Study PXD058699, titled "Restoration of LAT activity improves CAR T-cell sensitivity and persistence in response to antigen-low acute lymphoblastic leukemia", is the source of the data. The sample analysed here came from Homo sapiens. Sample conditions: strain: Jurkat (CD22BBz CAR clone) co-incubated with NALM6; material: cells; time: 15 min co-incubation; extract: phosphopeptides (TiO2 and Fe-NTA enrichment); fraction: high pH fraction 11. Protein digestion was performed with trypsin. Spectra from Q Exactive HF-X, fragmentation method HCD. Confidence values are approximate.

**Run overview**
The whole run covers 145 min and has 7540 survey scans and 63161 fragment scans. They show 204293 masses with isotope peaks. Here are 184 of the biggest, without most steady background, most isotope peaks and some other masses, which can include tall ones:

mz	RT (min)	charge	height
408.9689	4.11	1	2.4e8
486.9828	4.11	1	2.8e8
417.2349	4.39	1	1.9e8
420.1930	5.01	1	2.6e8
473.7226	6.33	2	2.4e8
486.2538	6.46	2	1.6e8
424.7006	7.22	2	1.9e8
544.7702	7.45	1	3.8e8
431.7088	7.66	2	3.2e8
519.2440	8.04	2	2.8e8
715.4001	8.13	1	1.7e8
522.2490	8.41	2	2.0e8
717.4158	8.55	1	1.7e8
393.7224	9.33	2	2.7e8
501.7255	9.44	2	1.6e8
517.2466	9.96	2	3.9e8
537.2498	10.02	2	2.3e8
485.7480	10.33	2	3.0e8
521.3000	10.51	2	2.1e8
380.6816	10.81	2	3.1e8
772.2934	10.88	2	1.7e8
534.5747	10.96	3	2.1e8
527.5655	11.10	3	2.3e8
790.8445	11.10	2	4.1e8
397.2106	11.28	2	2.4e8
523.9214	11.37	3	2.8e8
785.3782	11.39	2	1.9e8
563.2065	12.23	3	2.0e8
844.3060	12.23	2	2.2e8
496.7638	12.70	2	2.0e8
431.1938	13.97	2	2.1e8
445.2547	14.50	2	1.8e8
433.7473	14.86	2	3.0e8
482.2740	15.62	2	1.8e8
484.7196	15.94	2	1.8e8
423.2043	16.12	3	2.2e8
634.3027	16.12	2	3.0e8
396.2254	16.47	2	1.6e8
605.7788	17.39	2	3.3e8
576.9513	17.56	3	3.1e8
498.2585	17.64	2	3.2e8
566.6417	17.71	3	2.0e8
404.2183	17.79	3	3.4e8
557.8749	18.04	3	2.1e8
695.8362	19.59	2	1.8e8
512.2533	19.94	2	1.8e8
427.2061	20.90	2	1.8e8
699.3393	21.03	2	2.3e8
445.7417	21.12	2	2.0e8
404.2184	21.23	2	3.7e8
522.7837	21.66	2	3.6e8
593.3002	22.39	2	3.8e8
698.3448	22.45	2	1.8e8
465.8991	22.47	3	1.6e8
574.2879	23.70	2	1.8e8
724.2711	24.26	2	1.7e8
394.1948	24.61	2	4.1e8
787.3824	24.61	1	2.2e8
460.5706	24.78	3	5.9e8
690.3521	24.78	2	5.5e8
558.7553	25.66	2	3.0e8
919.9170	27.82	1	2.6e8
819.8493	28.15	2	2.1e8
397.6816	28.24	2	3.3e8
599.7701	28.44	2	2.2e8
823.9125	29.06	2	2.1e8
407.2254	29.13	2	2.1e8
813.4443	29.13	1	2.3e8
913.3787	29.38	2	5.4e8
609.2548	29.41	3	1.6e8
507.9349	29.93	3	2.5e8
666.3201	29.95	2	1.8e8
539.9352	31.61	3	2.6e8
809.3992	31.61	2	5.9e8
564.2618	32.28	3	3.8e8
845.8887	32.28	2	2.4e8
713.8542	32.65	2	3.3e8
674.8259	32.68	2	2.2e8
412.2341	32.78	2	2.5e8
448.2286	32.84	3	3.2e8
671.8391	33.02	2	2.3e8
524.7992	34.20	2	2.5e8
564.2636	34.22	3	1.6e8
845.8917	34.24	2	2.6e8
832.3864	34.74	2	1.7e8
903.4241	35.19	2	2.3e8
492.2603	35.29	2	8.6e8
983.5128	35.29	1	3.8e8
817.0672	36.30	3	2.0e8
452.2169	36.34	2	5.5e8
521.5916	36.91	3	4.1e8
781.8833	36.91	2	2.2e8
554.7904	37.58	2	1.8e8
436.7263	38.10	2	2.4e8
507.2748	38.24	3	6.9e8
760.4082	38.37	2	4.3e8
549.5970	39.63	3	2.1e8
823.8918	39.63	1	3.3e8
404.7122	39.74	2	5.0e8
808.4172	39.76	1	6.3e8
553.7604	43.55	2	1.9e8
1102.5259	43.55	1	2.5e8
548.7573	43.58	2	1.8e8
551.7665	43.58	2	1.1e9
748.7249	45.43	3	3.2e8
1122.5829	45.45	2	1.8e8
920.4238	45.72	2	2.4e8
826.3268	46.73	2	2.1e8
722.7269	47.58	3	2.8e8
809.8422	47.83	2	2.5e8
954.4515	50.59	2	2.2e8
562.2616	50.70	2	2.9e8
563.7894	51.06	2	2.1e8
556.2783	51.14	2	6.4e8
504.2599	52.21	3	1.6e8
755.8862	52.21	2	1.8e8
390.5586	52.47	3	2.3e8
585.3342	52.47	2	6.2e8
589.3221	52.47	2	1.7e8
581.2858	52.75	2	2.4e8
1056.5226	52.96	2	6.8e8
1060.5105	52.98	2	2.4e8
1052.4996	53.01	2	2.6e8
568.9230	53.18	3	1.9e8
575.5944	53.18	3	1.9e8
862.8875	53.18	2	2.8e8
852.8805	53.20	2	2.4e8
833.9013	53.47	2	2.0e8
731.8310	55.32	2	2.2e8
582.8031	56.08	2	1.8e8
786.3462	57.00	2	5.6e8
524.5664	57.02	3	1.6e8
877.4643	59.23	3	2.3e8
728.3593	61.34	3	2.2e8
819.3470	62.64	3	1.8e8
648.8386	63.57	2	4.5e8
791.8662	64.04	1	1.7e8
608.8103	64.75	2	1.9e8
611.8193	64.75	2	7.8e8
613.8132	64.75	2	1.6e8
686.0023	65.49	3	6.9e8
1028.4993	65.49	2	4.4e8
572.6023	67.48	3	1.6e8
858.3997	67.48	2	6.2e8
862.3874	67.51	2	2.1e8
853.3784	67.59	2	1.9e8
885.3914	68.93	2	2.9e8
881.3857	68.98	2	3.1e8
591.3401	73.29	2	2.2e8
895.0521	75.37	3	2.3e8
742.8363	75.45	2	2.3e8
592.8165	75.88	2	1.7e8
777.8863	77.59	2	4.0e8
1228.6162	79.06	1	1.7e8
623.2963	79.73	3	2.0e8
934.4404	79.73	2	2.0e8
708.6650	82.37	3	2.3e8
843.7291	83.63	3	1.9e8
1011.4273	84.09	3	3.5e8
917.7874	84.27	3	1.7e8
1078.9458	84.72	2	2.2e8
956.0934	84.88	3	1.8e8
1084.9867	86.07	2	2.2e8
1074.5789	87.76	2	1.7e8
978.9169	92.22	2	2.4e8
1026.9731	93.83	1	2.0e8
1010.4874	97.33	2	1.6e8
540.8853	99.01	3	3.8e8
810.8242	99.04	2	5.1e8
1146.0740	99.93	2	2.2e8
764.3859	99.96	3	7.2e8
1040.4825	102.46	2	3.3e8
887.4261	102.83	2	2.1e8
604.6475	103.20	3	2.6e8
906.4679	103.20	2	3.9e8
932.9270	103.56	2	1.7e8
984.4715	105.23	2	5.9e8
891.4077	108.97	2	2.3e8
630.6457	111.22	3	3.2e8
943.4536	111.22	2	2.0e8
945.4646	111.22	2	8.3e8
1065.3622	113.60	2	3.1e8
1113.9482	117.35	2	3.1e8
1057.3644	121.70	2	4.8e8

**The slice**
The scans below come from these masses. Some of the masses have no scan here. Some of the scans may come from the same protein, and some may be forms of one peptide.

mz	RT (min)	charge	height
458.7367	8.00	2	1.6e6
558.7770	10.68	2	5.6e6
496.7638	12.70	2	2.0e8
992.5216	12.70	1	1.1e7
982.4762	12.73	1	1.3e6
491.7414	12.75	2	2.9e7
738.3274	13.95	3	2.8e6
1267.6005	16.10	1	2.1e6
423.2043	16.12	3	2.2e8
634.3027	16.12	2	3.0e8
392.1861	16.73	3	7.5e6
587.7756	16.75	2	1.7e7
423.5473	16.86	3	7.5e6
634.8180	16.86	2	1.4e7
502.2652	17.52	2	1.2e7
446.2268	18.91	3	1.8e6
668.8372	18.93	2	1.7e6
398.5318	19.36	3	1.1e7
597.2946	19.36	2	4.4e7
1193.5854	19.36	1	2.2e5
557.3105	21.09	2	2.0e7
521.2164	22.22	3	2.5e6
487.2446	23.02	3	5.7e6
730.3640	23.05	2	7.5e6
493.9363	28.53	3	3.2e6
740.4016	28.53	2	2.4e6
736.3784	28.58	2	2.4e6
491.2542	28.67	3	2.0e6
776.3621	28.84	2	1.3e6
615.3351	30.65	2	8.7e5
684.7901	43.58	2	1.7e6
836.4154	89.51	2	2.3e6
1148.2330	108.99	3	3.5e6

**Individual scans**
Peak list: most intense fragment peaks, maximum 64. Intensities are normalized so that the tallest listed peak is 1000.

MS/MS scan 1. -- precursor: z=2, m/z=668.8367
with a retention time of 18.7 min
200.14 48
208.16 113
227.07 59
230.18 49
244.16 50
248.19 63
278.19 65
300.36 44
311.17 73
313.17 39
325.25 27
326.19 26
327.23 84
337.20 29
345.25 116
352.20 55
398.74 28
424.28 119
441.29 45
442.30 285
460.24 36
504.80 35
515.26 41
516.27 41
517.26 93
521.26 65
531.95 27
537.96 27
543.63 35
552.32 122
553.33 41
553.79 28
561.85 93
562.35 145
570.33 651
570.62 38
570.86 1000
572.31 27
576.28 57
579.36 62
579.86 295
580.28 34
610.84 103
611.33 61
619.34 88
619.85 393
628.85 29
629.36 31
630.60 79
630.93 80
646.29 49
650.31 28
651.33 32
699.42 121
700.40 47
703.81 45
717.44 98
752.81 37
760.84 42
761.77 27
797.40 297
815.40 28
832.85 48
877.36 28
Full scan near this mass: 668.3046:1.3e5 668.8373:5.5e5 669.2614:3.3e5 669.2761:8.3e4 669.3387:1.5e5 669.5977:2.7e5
First choice: R[+6.0201]R[+6.0201]VS[+79.9663]HS[+79.9663]PPPK[+4.0251]
Assignment confidence: moderate
Source protein: Serine/arginine repetitive matrix protein 1 (SRRM1, Q8IYB3), if the peptide is right
Peak annotations:
- 230.18: y2-H2O
- 248.19: y2
- 325.25: b2
- 327.23: y3-H2O
- 345.25: y3
- 424.28: y4-H2O
- 442.30: y4
- 619.85: p-H3PO4^2
- 797.40: b6-H3PO4
- 877.36: b6-H2O

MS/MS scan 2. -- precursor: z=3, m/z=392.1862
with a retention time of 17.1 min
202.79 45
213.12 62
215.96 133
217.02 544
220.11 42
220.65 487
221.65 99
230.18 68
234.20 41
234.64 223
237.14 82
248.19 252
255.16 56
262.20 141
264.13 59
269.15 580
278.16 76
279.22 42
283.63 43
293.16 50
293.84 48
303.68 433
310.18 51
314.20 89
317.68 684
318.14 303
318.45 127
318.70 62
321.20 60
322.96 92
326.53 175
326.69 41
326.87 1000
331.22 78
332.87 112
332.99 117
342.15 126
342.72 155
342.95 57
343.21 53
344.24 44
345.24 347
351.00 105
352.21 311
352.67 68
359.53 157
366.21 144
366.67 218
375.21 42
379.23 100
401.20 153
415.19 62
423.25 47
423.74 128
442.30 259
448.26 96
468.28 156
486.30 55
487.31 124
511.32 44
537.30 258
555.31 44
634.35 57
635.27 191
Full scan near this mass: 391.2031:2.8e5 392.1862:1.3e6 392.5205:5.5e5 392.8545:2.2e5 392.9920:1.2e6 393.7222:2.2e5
First choice: R[+6.0201]VS[+79.9663]HS[+79.9663]PPPK[+4.0251]
Assignment confidence: very high
Source protein: Serine/arginine repetitive matrix protein 1 (SRRM1, Q8IYB3)
Peak annotations:
- 221.65: y4^2
- 230.18: y2-H2O
- 234.20: a2
- 234.64: b4-H3PO4^2
- 248.19: y2
- 262.20: b2
- 283.63: b4^2
- 318.14: b5-H3PO4^2
- 331.22: b3-H3PO4
- 345.24: y3
- 359.53: p-H3PO4^3
- 366.67: b6-H3PO4^2
- 415.19: b7-H3PO4^2
- 442.30: y4
- 468.28: b4-H3PO4
- 511.32: y5-H3PO4
- 635.27: b5-H3PO4

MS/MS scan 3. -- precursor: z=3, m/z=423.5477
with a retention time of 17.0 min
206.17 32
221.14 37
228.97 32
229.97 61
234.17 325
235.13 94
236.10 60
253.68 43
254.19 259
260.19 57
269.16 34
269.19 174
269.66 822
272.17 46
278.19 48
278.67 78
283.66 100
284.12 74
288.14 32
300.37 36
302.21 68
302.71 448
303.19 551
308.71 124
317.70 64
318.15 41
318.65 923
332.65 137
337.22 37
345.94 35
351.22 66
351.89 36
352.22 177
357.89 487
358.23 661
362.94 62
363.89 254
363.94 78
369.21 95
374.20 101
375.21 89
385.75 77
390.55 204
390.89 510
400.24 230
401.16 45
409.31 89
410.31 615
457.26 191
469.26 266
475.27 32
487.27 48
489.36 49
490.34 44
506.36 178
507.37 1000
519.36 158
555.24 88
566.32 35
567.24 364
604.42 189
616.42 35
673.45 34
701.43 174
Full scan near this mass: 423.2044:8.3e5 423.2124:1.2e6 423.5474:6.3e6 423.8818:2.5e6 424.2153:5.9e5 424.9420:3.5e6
First choice: R[+6.0201]AS[+79.9663]PS[+79.9663]PPPK[+4.0251]R[+6.0201]
Assignment confidence: very high
Source protein: Serine/arginine repetitive matrix protein 1 (SRRM1, Q8IYB3)
Peak annotations:
- 206.17: a2
- 234.17: b2
- 254.19: y4^2
- 284.12: b5-H3PO4^2
- 302.71: y5^2
- 303.19: b3-H3PO4
- 332.65: b6-H3PO4^2
- 337.22: y6-H3PO4^2
- 385.75: y7-H3PO4^2
- 390.89: p-H3PO4^3
- 400.24: b4-H3PO4
- 401.16: b3
- 410.31: y3
- 489.36: y4-H2O
- 490.34: y4-NH3
- 507.37: y4
- 567.24: b5-H3PO4
- 604.42: y5

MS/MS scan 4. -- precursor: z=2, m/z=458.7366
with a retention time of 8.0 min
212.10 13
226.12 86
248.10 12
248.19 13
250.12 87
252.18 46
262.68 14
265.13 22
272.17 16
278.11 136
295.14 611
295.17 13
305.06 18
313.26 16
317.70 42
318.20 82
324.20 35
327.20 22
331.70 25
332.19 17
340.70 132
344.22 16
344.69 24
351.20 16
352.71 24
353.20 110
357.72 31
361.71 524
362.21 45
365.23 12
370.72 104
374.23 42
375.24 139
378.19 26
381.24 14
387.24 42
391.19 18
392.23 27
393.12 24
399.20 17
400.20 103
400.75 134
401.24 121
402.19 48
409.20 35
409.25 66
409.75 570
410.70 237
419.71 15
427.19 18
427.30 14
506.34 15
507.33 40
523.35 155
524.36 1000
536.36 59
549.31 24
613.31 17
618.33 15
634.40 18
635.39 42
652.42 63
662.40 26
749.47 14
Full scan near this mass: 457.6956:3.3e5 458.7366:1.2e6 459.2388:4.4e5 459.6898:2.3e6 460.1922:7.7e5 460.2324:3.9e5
First choice: S[+79.9663]PQPNK[+4.0251]R[+6.0201]
Assignment confidence: very high
Source protein: Serine/arginine repetitive matrix protein 1 (SRRM1, Q8IYB3)
Peak annotations:
- 212.10: internal-PN
- 226.12: internal-PQ
- 262.68: y4^2
- 295.14: b3-H3PO4
- 313.26: y2
- 318.20: y5-NH3^2
- 344.22: internal-PNK[+4.0251]
- 375.24: y6^2
- 393.12: b3
- 409.75: p-H3PO4^2
- 427.30: y3
- 506.34: y4-H2O
- 507.33: y4-NH3
- 524.36: y4
- 635.39: y5-NH3
- 652.42: y5
- 749.47: y6

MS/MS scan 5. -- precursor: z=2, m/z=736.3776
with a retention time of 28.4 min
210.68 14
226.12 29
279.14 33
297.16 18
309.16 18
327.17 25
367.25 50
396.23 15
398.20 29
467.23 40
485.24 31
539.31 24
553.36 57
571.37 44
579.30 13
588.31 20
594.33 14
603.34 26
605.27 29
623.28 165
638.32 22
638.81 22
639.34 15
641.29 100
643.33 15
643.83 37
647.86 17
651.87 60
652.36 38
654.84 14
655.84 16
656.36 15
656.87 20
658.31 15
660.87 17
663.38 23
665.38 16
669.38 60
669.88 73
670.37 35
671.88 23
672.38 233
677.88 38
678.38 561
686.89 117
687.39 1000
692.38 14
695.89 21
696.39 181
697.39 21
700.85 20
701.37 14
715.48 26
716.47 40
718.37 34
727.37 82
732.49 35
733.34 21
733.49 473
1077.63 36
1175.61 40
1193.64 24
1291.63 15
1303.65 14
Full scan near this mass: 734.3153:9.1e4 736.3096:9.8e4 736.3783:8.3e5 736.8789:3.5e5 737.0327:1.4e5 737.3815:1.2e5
First choice: APQTSSS[+79.9663]PPPVR[+6.0201]R[+6.0201]
Assignment confidence: high
Source protein: Serine/arginine repetitive matrix protein 1 (SRRM1, Q8IYB3)
Peak annotations:
- 226.12: internal-PQ
- 279.14: b3-H2O
- 297.16: b3
- 309.16: internal-PQT-H2O
- 327.17: internal-PQT
- 367.25: y6^2
- 398.20: b4
- 467.23: b5-H2O
- 485.24: b5
- 539.31: y10-H3PO4^2
- 553.36: internal-PPPVR[+6.0201]
- 579.30: y10-H2O^2
- 588.31: y10^2
- 603.34: y11-H3PO4^2
- 641.29: b7-H3PO4
- 643.33: y11-H2O^2
- 643.83: y11-NH3^2
- 651.87: y12-H3PO4^2
- 687.39: p-H3PO4^2
- 700.85: y12^2
- 716.47: y6-NH3
- 727.37: p-H2O^2
- 733.49: y6
- 1077.63: y10-H3PO4
- 1175.61: y10
- 1193.64: b12-H3PO4
- 1291.63: b12
- 1303.65: y11

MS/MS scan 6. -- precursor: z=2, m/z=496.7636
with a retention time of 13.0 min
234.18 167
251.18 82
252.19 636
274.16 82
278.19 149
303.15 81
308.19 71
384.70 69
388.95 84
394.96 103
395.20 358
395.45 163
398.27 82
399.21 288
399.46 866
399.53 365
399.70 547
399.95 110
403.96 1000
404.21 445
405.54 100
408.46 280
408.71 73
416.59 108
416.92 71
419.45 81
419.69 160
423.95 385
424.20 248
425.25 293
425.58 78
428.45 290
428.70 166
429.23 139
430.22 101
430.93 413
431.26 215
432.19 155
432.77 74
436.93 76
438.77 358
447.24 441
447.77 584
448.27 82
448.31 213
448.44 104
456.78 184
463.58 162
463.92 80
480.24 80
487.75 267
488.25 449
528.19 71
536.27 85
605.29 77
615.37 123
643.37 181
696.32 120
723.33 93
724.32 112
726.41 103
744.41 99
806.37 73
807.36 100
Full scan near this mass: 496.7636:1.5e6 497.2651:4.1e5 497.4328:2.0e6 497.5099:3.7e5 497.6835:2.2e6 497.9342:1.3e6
First choice: QR[+6.0201]SS[+79.9663]PVTK[+4.0251]
Assignment confidence: moderate
Competing matches: QR[+6.0201]S[+79.9663]SPVTK[+4.0251] [very low]
The doubt is over which residue is modified.
Source protein: Serine/arginine repetitive matrix protein 1 (SRRM1, Q8IYB3), if the peptide is right
Peak annotations, taking the likeliest candidate:
- 234.18: y2-H2O
- 252.19: y2
- 274.16: b2-NH3
- 447.24: b4-H3PO4
- 447.77: p-H3PO4^2
- 448.31: y4
- 487.75: p-H2O^2
- 488.25: p-NH3^2
- 528.19: b4-NH3
- 643.37: b6-H3PO4
- 723.33: b6-H2O
- 724.32: b6-NH3
- 744.41: b7-H3PO4

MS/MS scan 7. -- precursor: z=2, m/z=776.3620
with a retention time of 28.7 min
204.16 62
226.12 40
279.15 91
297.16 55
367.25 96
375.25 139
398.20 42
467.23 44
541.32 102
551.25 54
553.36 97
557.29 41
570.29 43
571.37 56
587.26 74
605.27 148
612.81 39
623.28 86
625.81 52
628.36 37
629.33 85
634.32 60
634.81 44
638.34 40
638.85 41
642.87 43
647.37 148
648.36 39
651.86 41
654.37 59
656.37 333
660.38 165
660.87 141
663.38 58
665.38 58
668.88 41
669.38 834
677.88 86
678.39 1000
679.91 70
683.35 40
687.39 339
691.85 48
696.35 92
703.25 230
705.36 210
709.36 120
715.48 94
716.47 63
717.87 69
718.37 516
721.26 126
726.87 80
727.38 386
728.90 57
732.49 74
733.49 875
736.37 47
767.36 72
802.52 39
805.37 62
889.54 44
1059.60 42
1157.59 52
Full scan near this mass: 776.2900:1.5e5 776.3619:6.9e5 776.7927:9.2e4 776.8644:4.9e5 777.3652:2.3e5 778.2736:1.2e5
Compared with scan 5, this peptide measures about 79.97 Da heavier. Shared peaks include scan 5's b3, b4, y6 and y6^2.
First choice: APQTS[+79.9663]SS[+79.9663]PPPVR[+6.0201]R[+6.0201]
Assignment confidence: moderate
Competing matches: APQT[+79.9663]SSS[+79.9663]PPPVR[+6.0201]R[+6.0201] [very low]
The doubt is over which residue is modified.
Source protein: Serine/arginine repetitive matrix protein 1 (SRRM1, Q8IYB3), if the peptide is right
Peak annotations, taking the likeliest candidate:
- 279.15: b3-H2O
- 297.16: b3
- 367.25: y6^2
- 398.20: b4
- 467.23: b5-H3PO4
- 553.36: internal-PPPVR[+6.0201]
- 691.85: y12-H3PO4^2
- 716.47: y6-NH3
- 721.26: b7-H3PO4
- 727.38: p-H3PO4^2
- 733.49: y6
- 767.36: p-H2O^2
- 802.52: y7-H3PO4
- 889.54: y8-H3PO4
- 1157.59: y10-H3PO4

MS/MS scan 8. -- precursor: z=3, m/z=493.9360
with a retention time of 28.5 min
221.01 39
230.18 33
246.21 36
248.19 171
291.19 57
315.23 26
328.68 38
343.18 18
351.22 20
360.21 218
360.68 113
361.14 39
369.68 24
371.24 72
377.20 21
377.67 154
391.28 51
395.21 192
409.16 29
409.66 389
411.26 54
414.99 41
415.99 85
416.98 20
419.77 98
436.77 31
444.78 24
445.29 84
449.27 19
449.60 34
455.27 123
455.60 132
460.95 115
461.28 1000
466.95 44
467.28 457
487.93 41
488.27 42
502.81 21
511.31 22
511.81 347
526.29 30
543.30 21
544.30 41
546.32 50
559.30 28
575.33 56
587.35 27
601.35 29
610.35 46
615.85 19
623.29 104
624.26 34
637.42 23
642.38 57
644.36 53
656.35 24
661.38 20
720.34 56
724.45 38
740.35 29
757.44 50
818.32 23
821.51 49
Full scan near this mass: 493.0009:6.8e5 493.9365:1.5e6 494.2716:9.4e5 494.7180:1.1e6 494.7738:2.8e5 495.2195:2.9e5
First choice: R[+6.0201]QS[+79.9663]PSPSTR[+6.0201]PIR[+6.0201]
Assignment confidence: very high
Source protein: Serine/arginine repetitive matrix protein 1 (SRRM1, Q8IYB3)
Peak annotations:
- 291.19: b2
- 360.21: b3-H3PO4
- 391.28: y3
- 411.26: y7-NH3^2
- 419.77: y7^2
- 461.28: p-H3PO4^3
- 487.93: p-H2O^3
- 488.27: p-NH3^3
- 502.81: y9-H2O^2
- 511.81: y9^2
- 544.30: b5-H3PO4
- 546.32: y10-H3PO4^2
- 601.35: b11-H3PO4^2
- 610.35: y11-H3PO4^2
- 624.26: b5-H2O
- 637.42: y5-NH3
- 724.45: y6-NH3
- 821.51: y7-NH3

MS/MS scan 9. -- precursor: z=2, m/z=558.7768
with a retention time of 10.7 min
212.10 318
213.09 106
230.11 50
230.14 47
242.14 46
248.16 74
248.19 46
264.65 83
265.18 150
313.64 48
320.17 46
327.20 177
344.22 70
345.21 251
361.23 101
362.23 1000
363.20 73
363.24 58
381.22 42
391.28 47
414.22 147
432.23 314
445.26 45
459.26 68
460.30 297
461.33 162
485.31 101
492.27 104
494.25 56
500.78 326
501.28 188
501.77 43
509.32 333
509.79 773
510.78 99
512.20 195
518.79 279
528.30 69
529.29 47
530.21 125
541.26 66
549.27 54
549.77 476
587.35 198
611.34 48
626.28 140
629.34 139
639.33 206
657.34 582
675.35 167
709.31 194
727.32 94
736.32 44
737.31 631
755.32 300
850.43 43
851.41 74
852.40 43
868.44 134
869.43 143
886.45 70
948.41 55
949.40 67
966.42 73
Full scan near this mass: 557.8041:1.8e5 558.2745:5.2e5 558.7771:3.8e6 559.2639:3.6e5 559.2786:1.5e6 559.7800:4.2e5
First choice: EAR[+6.0201]S[+79.9663]PQPNK[+4.0251]
Assignment confidence: very high
Source protein: Serine/arginine repetitive matrix protein 1 (SRRM1, Q8IYB3)
Peak annotations:
- 212.10: internal-PN
- 248.16: y2-NH3
- 265.18: y2
- 344.22: y3-H2O
- 345.21: y3-NH3
- 362.23: y3
- 363.20: b3
- 432.23: b4-H3PO4
- 445.26: y8-H3PO4^2
- 494.25: y8^2
- 509.79: p-H3PO4^2
- 512.20: b4-H2O
- 529.29: b5-H3PO4
- 530.21: b4
- 549.77: p-H2O^2
- 587.35: y5
- 657.34: b6-H3PO4
- 737.31: b6-H2O
- 755.32: b6
- 868.44: b8-H3PO4
- 869.43: b8-H3PO4+i
- 948.41: b8-H2O
- 949.40: b8-NH3
- 966.42: b8

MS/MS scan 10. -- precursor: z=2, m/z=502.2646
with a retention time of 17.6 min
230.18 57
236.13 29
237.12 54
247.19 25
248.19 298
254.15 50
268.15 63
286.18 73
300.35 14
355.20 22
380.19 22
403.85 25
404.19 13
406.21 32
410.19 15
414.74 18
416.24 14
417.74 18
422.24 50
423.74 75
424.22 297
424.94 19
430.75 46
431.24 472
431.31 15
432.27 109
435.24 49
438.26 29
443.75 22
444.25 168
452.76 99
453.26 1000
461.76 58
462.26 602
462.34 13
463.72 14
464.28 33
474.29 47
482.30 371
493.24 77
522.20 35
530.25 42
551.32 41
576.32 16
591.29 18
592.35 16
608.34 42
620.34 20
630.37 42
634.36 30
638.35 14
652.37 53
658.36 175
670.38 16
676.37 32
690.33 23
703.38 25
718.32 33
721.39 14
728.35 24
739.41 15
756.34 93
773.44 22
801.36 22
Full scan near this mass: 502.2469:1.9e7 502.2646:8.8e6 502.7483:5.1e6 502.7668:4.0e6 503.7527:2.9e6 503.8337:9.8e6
First choice: none found

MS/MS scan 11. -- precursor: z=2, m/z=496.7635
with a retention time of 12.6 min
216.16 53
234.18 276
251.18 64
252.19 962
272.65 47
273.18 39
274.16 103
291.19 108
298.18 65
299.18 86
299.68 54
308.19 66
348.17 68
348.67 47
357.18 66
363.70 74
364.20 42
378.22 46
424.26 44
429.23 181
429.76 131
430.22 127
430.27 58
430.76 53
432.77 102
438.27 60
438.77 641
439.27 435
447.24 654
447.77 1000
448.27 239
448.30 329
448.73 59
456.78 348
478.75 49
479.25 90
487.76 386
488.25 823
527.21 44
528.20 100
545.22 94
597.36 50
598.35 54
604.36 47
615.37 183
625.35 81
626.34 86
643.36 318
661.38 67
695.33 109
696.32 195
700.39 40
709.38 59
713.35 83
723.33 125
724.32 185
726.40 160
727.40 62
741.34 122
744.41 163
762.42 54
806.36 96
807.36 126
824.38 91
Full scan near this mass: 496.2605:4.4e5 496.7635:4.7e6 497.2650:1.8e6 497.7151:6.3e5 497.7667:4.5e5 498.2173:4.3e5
First choice: QR[+6.0201]SS[+79.9663]PVTK[+4.0251]
Assignment confidence: high
Source protein: Serine/arginine repetitive matrix protein 1 (SRRM1, Q8IYB3)
Peak annotations:
- 234.18: y2-H2O
- 252.19: y2
- 272.65: b5-H3PO4^2
- 273.18: b2-H2O
- 274.16: b2-NH3
- 291.19: b2
- 298.18: internal-PVT
- 378.22: b3
- 447.24: b4-H3PO4
- 447.77: p-H3PO4^2
- 448.30: y4
- 487.76: p-H2O^2
- 488.25: p-NH3^2
- 527.21: b4-H2O
- 528.20: b4-NH3
- 545.22: b4
- 604.36: y6-H3PO4
- 643.36: b6-H3PO4
- 713.35: a6
- 723.33: b6-H2O
- 724.32: b6-NH3
- 741.34: b6
- 744.41: b7-H3PO4
- 824.38: b7-H2O

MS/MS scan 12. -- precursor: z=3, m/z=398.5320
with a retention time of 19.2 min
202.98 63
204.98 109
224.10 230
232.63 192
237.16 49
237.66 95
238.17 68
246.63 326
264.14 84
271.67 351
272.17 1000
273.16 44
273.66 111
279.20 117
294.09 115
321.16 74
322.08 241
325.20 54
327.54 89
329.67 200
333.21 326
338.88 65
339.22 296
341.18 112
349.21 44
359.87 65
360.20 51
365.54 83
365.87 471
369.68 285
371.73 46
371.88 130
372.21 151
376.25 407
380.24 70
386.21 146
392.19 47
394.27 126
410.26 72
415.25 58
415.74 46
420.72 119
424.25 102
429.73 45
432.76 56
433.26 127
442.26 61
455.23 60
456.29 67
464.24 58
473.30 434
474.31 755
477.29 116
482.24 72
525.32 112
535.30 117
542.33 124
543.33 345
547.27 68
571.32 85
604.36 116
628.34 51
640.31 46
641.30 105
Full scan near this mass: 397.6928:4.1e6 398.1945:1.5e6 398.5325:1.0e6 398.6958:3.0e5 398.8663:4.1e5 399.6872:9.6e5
First choice: R[+6.0201]R[+6.0201]S[+79.9663]PS[+79.9663]LSSK[+4.0251]
Assignment confidence: low
Source protein: Serine/arginine repetitive matrix protein 1 (SRRM1, Q8IYB3), if the peptide is right
Peak annotations:
- 238.17: y2
- 246.63: b3^2
- 325.20: y3
- 329.67: b5-H3PO4^2
- 365.87: p-H3PO4^3
- 386.21: b6-H3PO4^2
- 394.27: b3-H3PO4
- 429.73: b7-H3PO4^2
- 604.36: y6-H3PO4

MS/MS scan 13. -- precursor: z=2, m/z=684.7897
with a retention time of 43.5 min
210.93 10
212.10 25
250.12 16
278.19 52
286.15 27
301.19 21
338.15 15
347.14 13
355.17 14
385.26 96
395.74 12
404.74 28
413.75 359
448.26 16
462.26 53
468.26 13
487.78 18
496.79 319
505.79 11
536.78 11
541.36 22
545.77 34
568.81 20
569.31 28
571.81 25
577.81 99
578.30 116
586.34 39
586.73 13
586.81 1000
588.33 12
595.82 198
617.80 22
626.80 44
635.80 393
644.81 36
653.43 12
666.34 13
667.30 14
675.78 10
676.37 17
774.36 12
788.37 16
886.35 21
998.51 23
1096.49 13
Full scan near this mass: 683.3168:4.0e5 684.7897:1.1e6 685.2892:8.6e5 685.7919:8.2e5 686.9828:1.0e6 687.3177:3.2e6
First choice: [-17.0265]-QS[+79.9663]PS[+79.9663]PSTRPIR
Assignment confidence: moderate
Competing matches: [-17.0265]-QS[+79.9663]PSPS[+79.9663]TRPIR [very low]; [-17.0265]-QS[+79.9663]PSPST[+79.9663]RPIR [very low]
The doubt is over which residue is modified.
Source protein: Serine/arginine repetitive matrix protein 1 (SRRM1, Q8IYB3)
Peak annotations, taking the likeliest candidate:
- 385.26: y3
- 404.74: y7-H2O^2
- 413.75: y7^2
- 448.26: y8-H3PO4^2
- 496.79: y9-H3PO4^2
- 541.36: y4
- 545.77: y9^2
- 635.80: p-H3PO4^2
- 675.78: p-H2O^2
- 886.35: b8-H3PO4
- 1096.49: b10-H3PO4

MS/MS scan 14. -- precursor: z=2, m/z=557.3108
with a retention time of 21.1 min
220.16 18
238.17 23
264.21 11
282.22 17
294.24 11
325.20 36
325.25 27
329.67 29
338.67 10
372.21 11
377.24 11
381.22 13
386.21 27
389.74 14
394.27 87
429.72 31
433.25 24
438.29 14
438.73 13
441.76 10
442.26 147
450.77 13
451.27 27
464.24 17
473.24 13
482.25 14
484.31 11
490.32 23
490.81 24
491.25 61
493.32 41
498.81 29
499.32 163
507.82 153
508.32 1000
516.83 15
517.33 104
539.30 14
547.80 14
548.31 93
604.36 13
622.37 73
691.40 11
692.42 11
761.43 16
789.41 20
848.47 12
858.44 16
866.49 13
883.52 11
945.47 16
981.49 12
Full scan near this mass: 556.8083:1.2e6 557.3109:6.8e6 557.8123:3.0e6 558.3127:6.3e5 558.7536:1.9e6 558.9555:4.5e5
First choice: R[+6.0201]R[+6.0201]S[+79.9663]PSLSSK[+4.0251]
Assignment confidence: very high
Source protein: Serine/arginine repetitive matrix protein 1 (SRRM1, Q8IYB3)
Peak annotations:
- 220.16: y2-H2O
- 238.17: y2
- 325.20: y3
- 325.25: b2
- 329.67: b5-H2O^2
- 338.67: b5^2
- 386.21: b6-H2O^2
- 389.74: b7-H3PO4^2
- 394.27: b3-H3PO4
- 429.72: b7-H2O^2
- 433.25: b8-H3PO4^2
- 438.29: y4
- 438.73: b7^2
- 473.24: b8-H2O^2
- 482.25: b8^2
- 508.32: p-H3PO4^2
- 548.31: p-H2O^2
- 604.36: y6-H2O
- 622.37: y6
- 858.44: b7-H2O
- 945.47: b8-H2O

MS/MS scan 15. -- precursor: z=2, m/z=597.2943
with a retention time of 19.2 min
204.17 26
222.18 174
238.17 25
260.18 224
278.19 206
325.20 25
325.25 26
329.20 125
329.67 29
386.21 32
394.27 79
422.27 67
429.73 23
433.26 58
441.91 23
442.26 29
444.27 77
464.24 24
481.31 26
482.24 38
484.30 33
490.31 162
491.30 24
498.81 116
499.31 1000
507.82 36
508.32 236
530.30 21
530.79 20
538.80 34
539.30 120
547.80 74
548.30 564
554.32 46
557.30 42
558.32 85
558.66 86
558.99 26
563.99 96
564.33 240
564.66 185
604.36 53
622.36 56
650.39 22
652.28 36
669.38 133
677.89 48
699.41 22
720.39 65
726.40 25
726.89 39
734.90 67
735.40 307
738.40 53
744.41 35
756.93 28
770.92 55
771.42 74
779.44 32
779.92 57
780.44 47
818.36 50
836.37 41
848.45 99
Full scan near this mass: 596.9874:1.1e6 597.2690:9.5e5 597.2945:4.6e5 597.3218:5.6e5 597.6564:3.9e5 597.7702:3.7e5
Compared with scan 14, the neutral mass is about 79.97 Da heavier. Recurring here: scan 14's b2, y2 and y3.
First choice: R[+6.0201]R[+6.0201]S[+79.9663]PS[+79.9663]LSSK[+4.0251]
Assignment confidence: high
Source protein: Serine/arginine repetitive matrix protein 1 (SRRM1, Q8IYB3)
Peak annotations:
- 238.17: y2
- 325.20: y3
- 325.25: b2
- 329.67: b5-H3PO4^2
- 386.21: b6-H3PO4^2
- 394.27: b3-H3PO4
- 429.73: b7-H3PO4^2
- 548.30: p-H3PO4^2
- 604.36: y6-H3PO4
- 771.42: b6-H3PO4

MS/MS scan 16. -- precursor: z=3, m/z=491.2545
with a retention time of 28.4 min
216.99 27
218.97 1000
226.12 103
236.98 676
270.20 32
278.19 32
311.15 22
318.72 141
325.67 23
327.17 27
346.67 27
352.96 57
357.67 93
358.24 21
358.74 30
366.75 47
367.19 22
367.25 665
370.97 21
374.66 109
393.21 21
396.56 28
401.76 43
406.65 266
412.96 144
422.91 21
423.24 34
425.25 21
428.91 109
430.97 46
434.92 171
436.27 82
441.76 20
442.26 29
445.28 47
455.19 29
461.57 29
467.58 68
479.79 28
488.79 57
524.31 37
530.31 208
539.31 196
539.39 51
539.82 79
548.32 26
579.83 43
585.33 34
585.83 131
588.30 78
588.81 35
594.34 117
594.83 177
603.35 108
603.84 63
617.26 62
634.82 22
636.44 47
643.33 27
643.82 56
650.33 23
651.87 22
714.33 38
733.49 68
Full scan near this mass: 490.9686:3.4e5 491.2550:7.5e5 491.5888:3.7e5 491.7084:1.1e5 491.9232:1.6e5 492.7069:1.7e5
The same neutral mass as scan 5, at another charge and at about the same time. The peaks in common include that scan's y6, y6^2 and y10^2.
First choice: APQTSSS[+79.9663]PPPVR[+6.0201]R[+6.0201]
Assignment confidence: high
Source protein: Serine/arginine repetitive matrix protein 1 (SRRM1, Q8IYB3)
Peak annotations:
- 270.20: y4^2
- 318.72: y5^2
- 327.17: internal-PQT
- 358.74: y6-NH3^2
- 367.25: y6^2
- 401.76: y7-H3PO4^2
- 445.28: y8-H3PO4^2
- 467.58: y12^3
- 488.79: y9-H3PO4^2
- 539.31: y10-H3PO4^2
- 539.39: y4
- 588.30: y10^2
- 603.35: y11-H3PO4^2
- 636.44: y5
- 643.33: y11-H2O^2
- 643.82: y11-NH3^2
- 651.87: y12-H3PO4^2
- 733.49: y6

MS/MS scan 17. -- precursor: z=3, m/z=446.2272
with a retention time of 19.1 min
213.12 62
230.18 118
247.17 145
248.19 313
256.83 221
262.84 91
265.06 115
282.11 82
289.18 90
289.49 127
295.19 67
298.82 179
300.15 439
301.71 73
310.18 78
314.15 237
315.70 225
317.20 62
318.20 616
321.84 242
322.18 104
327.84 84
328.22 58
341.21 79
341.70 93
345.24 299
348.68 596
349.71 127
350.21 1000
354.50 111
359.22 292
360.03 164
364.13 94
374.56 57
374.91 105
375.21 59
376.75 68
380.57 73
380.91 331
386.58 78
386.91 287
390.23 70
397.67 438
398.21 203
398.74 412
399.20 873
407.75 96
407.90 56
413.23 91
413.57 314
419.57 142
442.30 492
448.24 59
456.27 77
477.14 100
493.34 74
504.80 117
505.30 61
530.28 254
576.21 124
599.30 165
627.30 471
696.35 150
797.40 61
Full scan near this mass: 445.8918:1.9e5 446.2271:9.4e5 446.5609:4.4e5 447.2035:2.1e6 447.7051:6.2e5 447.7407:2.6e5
Compared with scan 2, this peptide measures about 162.12 Da heavier. The peaks in common include that scan's y2, y3 and y4.
First choice: R[+6.0201]R[+6.0201]VS[+79.9663]HS[+79.9663]PPPK[+4.0251]
Assignment confidence: very high
Source protein: Serine/arginine repetitive matrix protein 1 (SRRM1, Q8IYB3)
Peak annotations:
- 230.18: y2-H2O
- 247.17: b4-H3PO4^2
- 248.19: y2
- 315.70: b5-H3PO4^2
- 328.22: y3-NH3
- 345.24: y3
- 399.20: b6-H3PO4^2
- 413.57: p-H3PO4^3
- 442.30: y4
- 493.34: b4-H3PO4
- 797.40: b6-H3PO4

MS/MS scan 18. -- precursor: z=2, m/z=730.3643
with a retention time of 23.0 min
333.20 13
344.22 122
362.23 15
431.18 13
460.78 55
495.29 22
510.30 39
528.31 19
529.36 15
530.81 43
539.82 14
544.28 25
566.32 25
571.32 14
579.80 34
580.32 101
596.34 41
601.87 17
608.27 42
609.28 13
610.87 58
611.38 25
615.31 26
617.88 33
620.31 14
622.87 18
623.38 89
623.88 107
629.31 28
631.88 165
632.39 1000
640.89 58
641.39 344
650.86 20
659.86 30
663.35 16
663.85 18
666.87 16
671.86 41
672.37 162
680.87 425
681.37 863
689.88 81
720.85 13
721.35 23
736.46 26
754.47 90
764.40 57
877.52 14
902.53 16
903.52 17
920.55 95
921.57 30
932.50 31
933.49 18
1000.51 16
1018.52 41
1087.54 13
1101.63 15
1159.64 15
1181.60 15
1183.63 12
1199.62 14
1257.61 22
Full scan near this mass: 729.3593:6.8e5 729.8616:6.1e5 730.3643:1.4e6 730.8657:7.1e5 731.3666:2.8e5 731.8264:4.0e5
First choice: K[+4.0251]AAS[+79.9663]PS[+79.9663]PQSVR[+6.0201]R[+6.0201]
Assignment confidence: high
Competing matches: K[+4.0251]AAS[+79.9663]PSPQS[+79.9663]VR[+6.0201]R[+6.0201] [very low]
The doubt is over which residue is modified.
Source protein: Serine/arginine repetitive matrix protein 1 (SRRM1, Q8IYB3)
Peak annotations, taking the likeliest candidate:
- 344.22: b4-H3PO4
- 460.78: y8-H3PO4^2
- 529.36: y4
- 544.28: y9-H3PO4^2
- 579.80: y10-H3PO4^2
- 608.27: b6-H3PO4
- 615.31: y11-H3PO4^2
- 681.37: p-H3PO4^2
- 721.35: p-H2O^2
- 736.46: y6-H2O
- 754.47: y6
- 920.55: y8-H3PO4
- 1000.51: y8-H2O
- 1018.52: y8
- 1087.54: y9-H3PO4
- 1181.60: b11-H3PO4

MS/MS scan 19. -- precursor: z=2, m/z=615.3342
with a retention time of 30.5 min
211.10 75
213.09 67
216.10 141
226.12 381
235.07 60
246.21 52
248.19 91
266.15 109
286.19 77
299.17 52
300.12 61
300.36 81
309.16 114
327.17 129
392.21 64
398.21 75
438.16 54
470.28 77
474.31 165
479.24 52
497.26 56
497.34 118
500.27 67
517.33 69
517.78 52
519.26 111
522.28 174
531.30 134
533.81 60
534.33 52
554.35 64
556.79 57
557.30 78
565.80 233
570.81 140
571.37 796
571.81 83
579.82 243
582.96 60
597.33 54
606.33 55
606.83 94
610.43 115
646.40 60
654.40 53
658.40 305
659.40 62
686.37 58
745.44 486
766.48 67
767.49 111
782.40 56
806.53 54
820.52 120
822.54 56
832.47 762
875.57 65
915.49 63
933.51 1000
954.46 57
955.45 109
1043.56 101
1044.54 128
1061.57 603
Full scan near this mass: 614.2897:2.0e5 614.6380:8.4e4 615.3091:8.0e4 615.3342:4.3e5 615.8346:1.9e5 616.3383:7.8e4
Against scan 5, the neutral mass is about 242.09 Da lighter. The peaks in common include that scan's b4. Shifted by that mass, divided by the ion's charge: that scan's y10 to 933.51 (y9 here), y11 to 1061.57 (y10 here), y12^2 to 579.82 (y11^2 here).
First choice: APQTSSSPPPVR[+6.0201]
Assignment confidence: very high
Source protein: Serine/arginine repetitive matrix protein 1 (SRRM1, Q8IYB3)
Peak annotations:
- 226.12: internal-PQ
- 309.16: internal-PQT-H2O
- 327.17: internal-PQT
- 398.21: b4
- 474.31: y4
- 522.28: y10-H2O^2
- 531.30: y10^2
- 554.35: y5-NH3
- 570.81: y11-H2O^2
- 571.37: y5
- 579.82: y11^2
- 606.33: p-H2O^2
- 606.83: p-NH3^2
- 658.40: y6
- 745.44: y7
- 832.47: y8
- 915.49: y9-H2O
- 933.51: y9
- 1043.56: y10-H2O
- 1044.54: y10-NH3
- 1061.57: y10

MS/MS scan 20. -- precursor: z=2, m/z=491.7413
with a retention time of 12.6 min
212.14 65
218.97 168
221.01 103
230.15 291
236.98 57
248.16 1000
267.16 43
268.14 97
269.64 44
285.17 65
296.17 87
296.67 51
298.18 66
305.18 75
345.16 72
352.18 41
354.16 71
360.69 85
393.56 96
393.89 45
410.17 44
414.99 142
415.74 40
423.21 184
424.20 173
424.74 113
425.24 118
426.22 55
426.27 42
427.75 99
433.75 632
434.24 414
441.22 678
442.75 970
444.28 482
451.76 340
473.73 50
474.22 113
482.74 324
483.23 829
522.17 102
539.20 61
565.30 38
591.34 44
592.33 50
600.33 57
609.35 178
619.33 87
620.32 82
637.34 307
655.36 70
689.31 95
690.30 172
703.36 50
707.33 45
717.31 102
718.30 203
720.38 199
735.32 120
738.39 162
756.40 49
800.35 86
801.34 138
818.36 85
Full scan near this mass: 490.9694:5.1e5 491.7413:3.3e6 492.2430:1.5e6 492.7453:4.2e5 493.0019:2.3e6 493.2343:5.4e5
First choice: QRSS[+79.9663]PVTK
Assignment confidence: high
Competing matches: QRS[+79.9663]SPVTK [very low]
The doubt is over which residue is modified.
Source protein: Serine/arginine repetitive matrix protein 1 (SRRM1, Q8IYB3)
Peak annotations, taking the likeliest candidate:
- 230.15: y2-H2O
- 248.16: y2
- 267.16: b2-H2O
- 268.14: b2-NH3
- 269.64: b5-H3PO4^2
- 285.17: b2
- 298.18: internal-PVT
- 410.17: b7-NH3^2
- 426.27: y4-H2O
- 441.22: b4-H3PO4
- 442.75: p-H3PO4^2
- 444.28: y4
- 482.74: p-H2O^2
- 483.23: p-NH3^2
- 522.17: b4-NH3
- 539.20: b4
- 600.33: y6-H3PO4
- 637.34: b6-H3PO4
- 707.33: a6
- 717.31: b6-H2O
- 718.30: b6-NH3
- 735.32: b6
- 738.39: b7-H3PO4
- 818.36: b7-H2O

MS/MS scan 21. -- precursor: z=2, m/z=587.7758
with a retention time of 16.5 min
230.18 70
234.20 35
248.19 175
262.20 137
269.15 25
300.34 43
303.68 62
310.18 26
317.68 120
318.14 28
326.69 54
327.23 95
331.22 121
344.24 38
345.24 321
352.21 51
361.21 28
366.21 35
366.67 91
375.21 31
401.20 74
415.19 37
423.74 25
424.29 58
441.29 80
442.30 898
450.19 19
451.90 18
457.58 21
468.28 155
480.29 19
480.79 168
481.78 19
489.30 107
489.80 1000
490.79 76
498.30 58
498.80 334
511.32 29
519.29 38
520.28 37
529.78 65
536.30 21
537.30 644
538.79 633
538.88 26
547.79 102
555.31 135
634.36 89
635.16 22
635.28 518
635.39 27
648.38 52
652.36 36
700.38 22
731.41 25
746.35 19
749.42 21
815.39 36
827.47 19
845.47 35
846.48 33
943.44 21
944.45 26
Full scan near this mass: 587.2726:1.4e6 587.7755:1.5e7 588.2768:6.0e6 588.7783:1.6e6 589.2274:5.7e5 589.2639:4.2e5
The same neutral mass as scan 2, at another charge. Recurring here: scan 2's b2, y2, y3 and y4.
First choice: R[+6.0201]VS[+79.9663]HS[+79.9663]PPPK[+4.0251]
Assignment confidence: very high
Source protein: Serine/arginine repetitive matrix protein 1 (SRRM1, Q8IYB3)
Peak annotations:
- 230.18: y2-H2O
- 234.20: a2
- 248.19: y2
- 262.20: b2
- 318.14: b5-H3PO4^2
- 327.23: y3-H2O
- 331.22: b3-H3PO4
- 345.24: y3
- 366.67: b6-H3PO4^2
- 415.19: b7-H3PO4^2
- 424.29: y4-H2O
- 442.30: y4
- 468.28: b4-H3PO4
- 511.32: y5-H3PO4
- 538.79: p-H3PO4^2
- 635.28: b5-H3PO4
- 648.38: y6-H3PO4
- 746.35: y6

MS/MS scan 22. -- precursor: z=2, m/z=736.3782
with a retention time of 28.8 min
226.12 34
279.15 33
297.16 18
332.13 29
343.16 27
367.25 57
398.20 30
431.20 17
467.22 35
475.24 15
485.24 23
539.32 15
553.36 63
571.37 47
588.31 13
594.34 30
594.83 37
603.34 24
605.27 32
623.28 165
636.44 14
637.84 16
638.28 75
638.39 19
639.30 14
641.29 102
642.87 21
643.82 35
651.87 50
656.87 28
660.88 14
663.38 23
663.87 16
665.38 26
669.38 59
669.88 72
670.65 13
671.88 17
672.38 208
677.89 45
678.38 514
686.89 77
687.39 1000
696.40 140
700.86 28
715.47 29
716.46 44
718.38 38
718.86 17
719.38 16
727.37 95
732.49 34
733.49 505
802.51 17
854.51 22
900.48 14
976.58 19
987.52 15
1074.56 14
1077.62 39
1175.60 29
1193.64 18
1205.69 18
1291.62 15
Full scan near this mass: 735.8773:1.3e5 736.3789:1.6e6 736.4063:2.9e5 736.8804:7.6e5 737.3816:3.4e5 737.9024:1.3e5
Same neutral mass as scan 16, in a different charge state and at about the same time. The peaks in common include scan 16's y5, y6 and y6^2.
First choice: APQTSSS[+79.9663]PPPVR[+6.0201]R[+6.0201]
Assignment confidence: very high
Source protein: Serine/arginine repetitive matrix protein 1 (SRRM1, Q8IYB3)
Peak annotations:
- 226.12: internal-PQ
- 279.15: b3-H2O
- 297.16: b3
- 367.25: y6^2
- 398.20: b4
- 467.22: b5-H2O
- 485.24: b5
- 539.32: y10-H3PO4^2
- 553.36: internal-PPPVR[+6.0201]
- 603.34: y11-H3PO4^2
- 636.44: y5
- 641.29: b7-H3PO4
- 643.82: y11-NH3^2
- 651.87: y12-H3PO4^2
- 687.39: p-H3PO4^2
- 700.86: y12^2
- 716.46: y6-NH3
- 727.37: p-H2O^2
- 733.49: y6
- 802.51: y7-H3PO4
- 900.48: y7
- 976.58: y9-H3PO4
- 987.52: y8
- 1074.56: y9
- 1077.62: y10-H3PO4
- 1175.60: y10
- 1193.64: b12-H3PO4
- 1205.69: y11-H3PO4
- 1291.62: b12

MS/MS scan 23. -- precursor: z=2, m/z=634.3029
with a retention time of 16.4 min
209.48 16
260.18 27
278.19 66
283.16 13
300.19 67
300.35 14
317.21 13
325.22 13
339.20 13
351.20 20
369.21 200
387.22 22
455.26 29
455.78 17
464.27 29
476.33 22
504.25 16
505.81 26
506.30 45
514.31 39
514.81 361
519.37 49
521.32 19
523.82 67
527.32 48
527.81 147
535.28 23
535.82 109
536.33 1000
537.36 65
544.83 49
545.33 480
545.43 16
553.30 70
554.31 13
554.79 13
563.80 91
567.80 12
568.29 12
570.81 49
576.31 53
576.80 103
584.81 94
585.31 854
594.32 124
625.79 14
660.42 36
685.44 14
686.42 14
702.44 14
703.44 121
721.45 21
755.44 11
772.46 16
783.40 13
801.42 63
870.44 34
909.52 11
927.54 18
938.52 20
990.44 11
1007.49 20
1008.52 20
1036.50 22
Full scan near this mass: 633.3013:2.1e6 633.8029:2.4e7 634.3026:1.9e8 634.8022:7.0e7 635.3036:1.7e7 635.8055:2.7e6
First choice: R[+6.0201]HS[+79.9663]PS[+79.9663]PR[+6.0201]PR[+6.0201]
Assignment confidence: very high
Source protein: Serine/arginine repetitive matrix protein 1 (SRRM1, Q8IYB3)
Peak annotations:
- 260.18: y2-H2O
- 278.19: y2
- 283.16: b2-NH3
- 300.19: b2
- 369.21: b3-H3PO4
- 504.25: y8-H3PO4^2
- 537.36: y4
- 585.31: p-H3PO4^2
- 625.79: p-NH3^2
- 703.44: y6-H3PO4
- 783.40: y6-H2O
- 801.42: y6
- 870.44: y7-H3PO4
- 1007.49: y8-H3PO4

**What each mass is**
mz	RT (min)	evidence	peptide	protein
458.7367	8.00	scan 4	S[+79.9663]PQPNK[+4.0251]R[+6.0201]	SRRM1
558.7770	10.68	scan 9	EAR[+6.0201]S[+79.9663]PQPNK[+4.0251]	SRRM1
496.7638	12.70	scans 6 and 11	QR[+6.0201]SS[+79.9663]PVTK[+4.0251]	SRRM1
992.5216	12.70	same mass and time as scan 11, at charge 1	QR[+6.0201]SS[+79.9663]PVTK[+4.0251]	SRRM1
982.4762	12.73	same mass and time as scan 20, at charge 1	QRSS[+79.9663]PVTK (site uncertain)	SRRM1
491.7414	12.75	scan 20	QRSS[+79.9663]PVTK (site uncertain)	SRRM1
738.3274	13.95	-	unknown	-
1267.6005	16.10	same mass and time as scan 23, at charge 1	R[+6.0201]HS[+79.9663]PS[+79.9663]PR[+6.0201]PR[+6.0201]	SRRM1
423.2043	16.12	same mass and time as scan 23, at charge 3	R[+6.0201]HS[+79.9663]PS[+79.9663]PR[+6.0201]PR[+6.0201]	SRRM1
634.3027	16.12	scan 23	R[+6.0201]HS[+79.9663]PS[+79.9663]PR[+6.0201]PR[+6.0201]	SRRM1
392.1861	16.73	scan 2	R[+6.0201]VS[+79.9663]HS[+79.9663]PPPK[+4.0251]	SRRM1
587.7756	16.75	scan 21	R[+6.0201]VS[+79.9663]HS[+79.9663]PPPK[+4.0251]	SRRM1
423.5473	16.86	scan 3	R[+6.0201]AS[+79.9663]PS[+79.9663]PPPK[+4.0251]R[+6.0201]	SRRM1
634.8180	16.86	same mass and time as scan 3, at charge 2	R[+6.0201]AS[+79.9663]PS[+79.9663]PPPK[+4.0251]R[+6.0201]	SRRM1
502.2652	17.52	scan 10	unknown	-
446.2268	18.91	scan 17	R[+6.0201]R[+6.0201]VS[+79.9663]HS[+79.9663]PPPK[+4.0251]	SRRM1
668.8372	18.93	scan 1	R[+6.0201]R[+6.0201]VS[+79.9663]HS[+79.9663]PPPK[+4.0251] (uncertain)	SRRM1, if the peptide is right
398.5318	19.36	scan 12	R[+6.0201]R[+6.0201]S[+79.9663]PS[+79.9663]LSSK[+4.0251] (uncertain)	SRRM1, if the peptide is right
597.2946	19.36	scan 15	R[+6.0201]R[+6.0201]S[+79.9663]PS[+79.9663]LSSK[+4.0251]	SRRM1
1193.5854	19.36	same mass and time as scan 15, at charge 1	R[+6.0201]R[+6.0201]S[+79.9663]PS[+79.9663]LSSK[+4.0251]	SRRM1
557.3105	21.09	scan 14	R[+6.0201]R[+6.0201]S[+79.9663]PSLSSK[+4.0251]	SRRM1
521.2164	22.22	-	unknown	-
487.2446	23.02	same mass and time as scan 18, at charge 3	K[+4.0251]AAS[+79.9663]PS[+79.9663]PQSVR[+6.0201]R[+6.0201] (site uncertain)	SRRM1
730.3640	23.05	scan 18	K[+4.0251]AAS[+79.9663]PS[+79.9663]PQSVR[+6.0201]R[+6.0201] (site uncertain)	SRRM1
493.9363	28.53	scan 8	R[+6.0201]QS[+79.9663]PSPSTR[+6.0201]PIR[+6.0201]	SRRM1
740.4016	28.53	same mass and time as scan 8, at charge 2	R[+6.0201]QS[+79.9663]PSPSTR[+6.0201]PIR[+6.0201]	SRRM1
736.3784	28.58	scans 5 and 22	APQTSSS[+79.9663]PPPVR[+6.0201]R[+6.0201]	SRRM1
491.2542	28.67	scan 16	APQTSSS[+79.9663]PPPVR[+6.0201]R[+6.0201]	SRRM1
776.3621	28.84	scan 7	APQTS[+79.9663]SS[+79.9663]PPPVR[+6.0201]R[+6.0201] (uncertain)	SRRM1, if the peptide is right
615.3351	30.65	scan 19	APQTSSSPPPVR[+6.0201]	SRRM1
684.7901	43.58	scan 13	[-17.0265]-QS[+79.9663]PS[+79.9663]PSTRPIR (site uncertain)	SRRM1
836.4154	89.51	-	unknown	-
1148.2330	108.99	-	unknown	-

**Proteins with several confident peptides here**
- Scans 2, 3, 4, 5, 8, 9, 11, 13, 14, 15, 16, 17, 18, 19, 20, 21, 22 and 23: 13 peptides of Serine/arginine repetitive matrix protein 1 (SRRM1, Q8IYB3). These scans cover residues 624-659, 672-702, 711-722 and 735-746 of its 904 residues. Scans 1, 6, 7 and 12 may belong here too.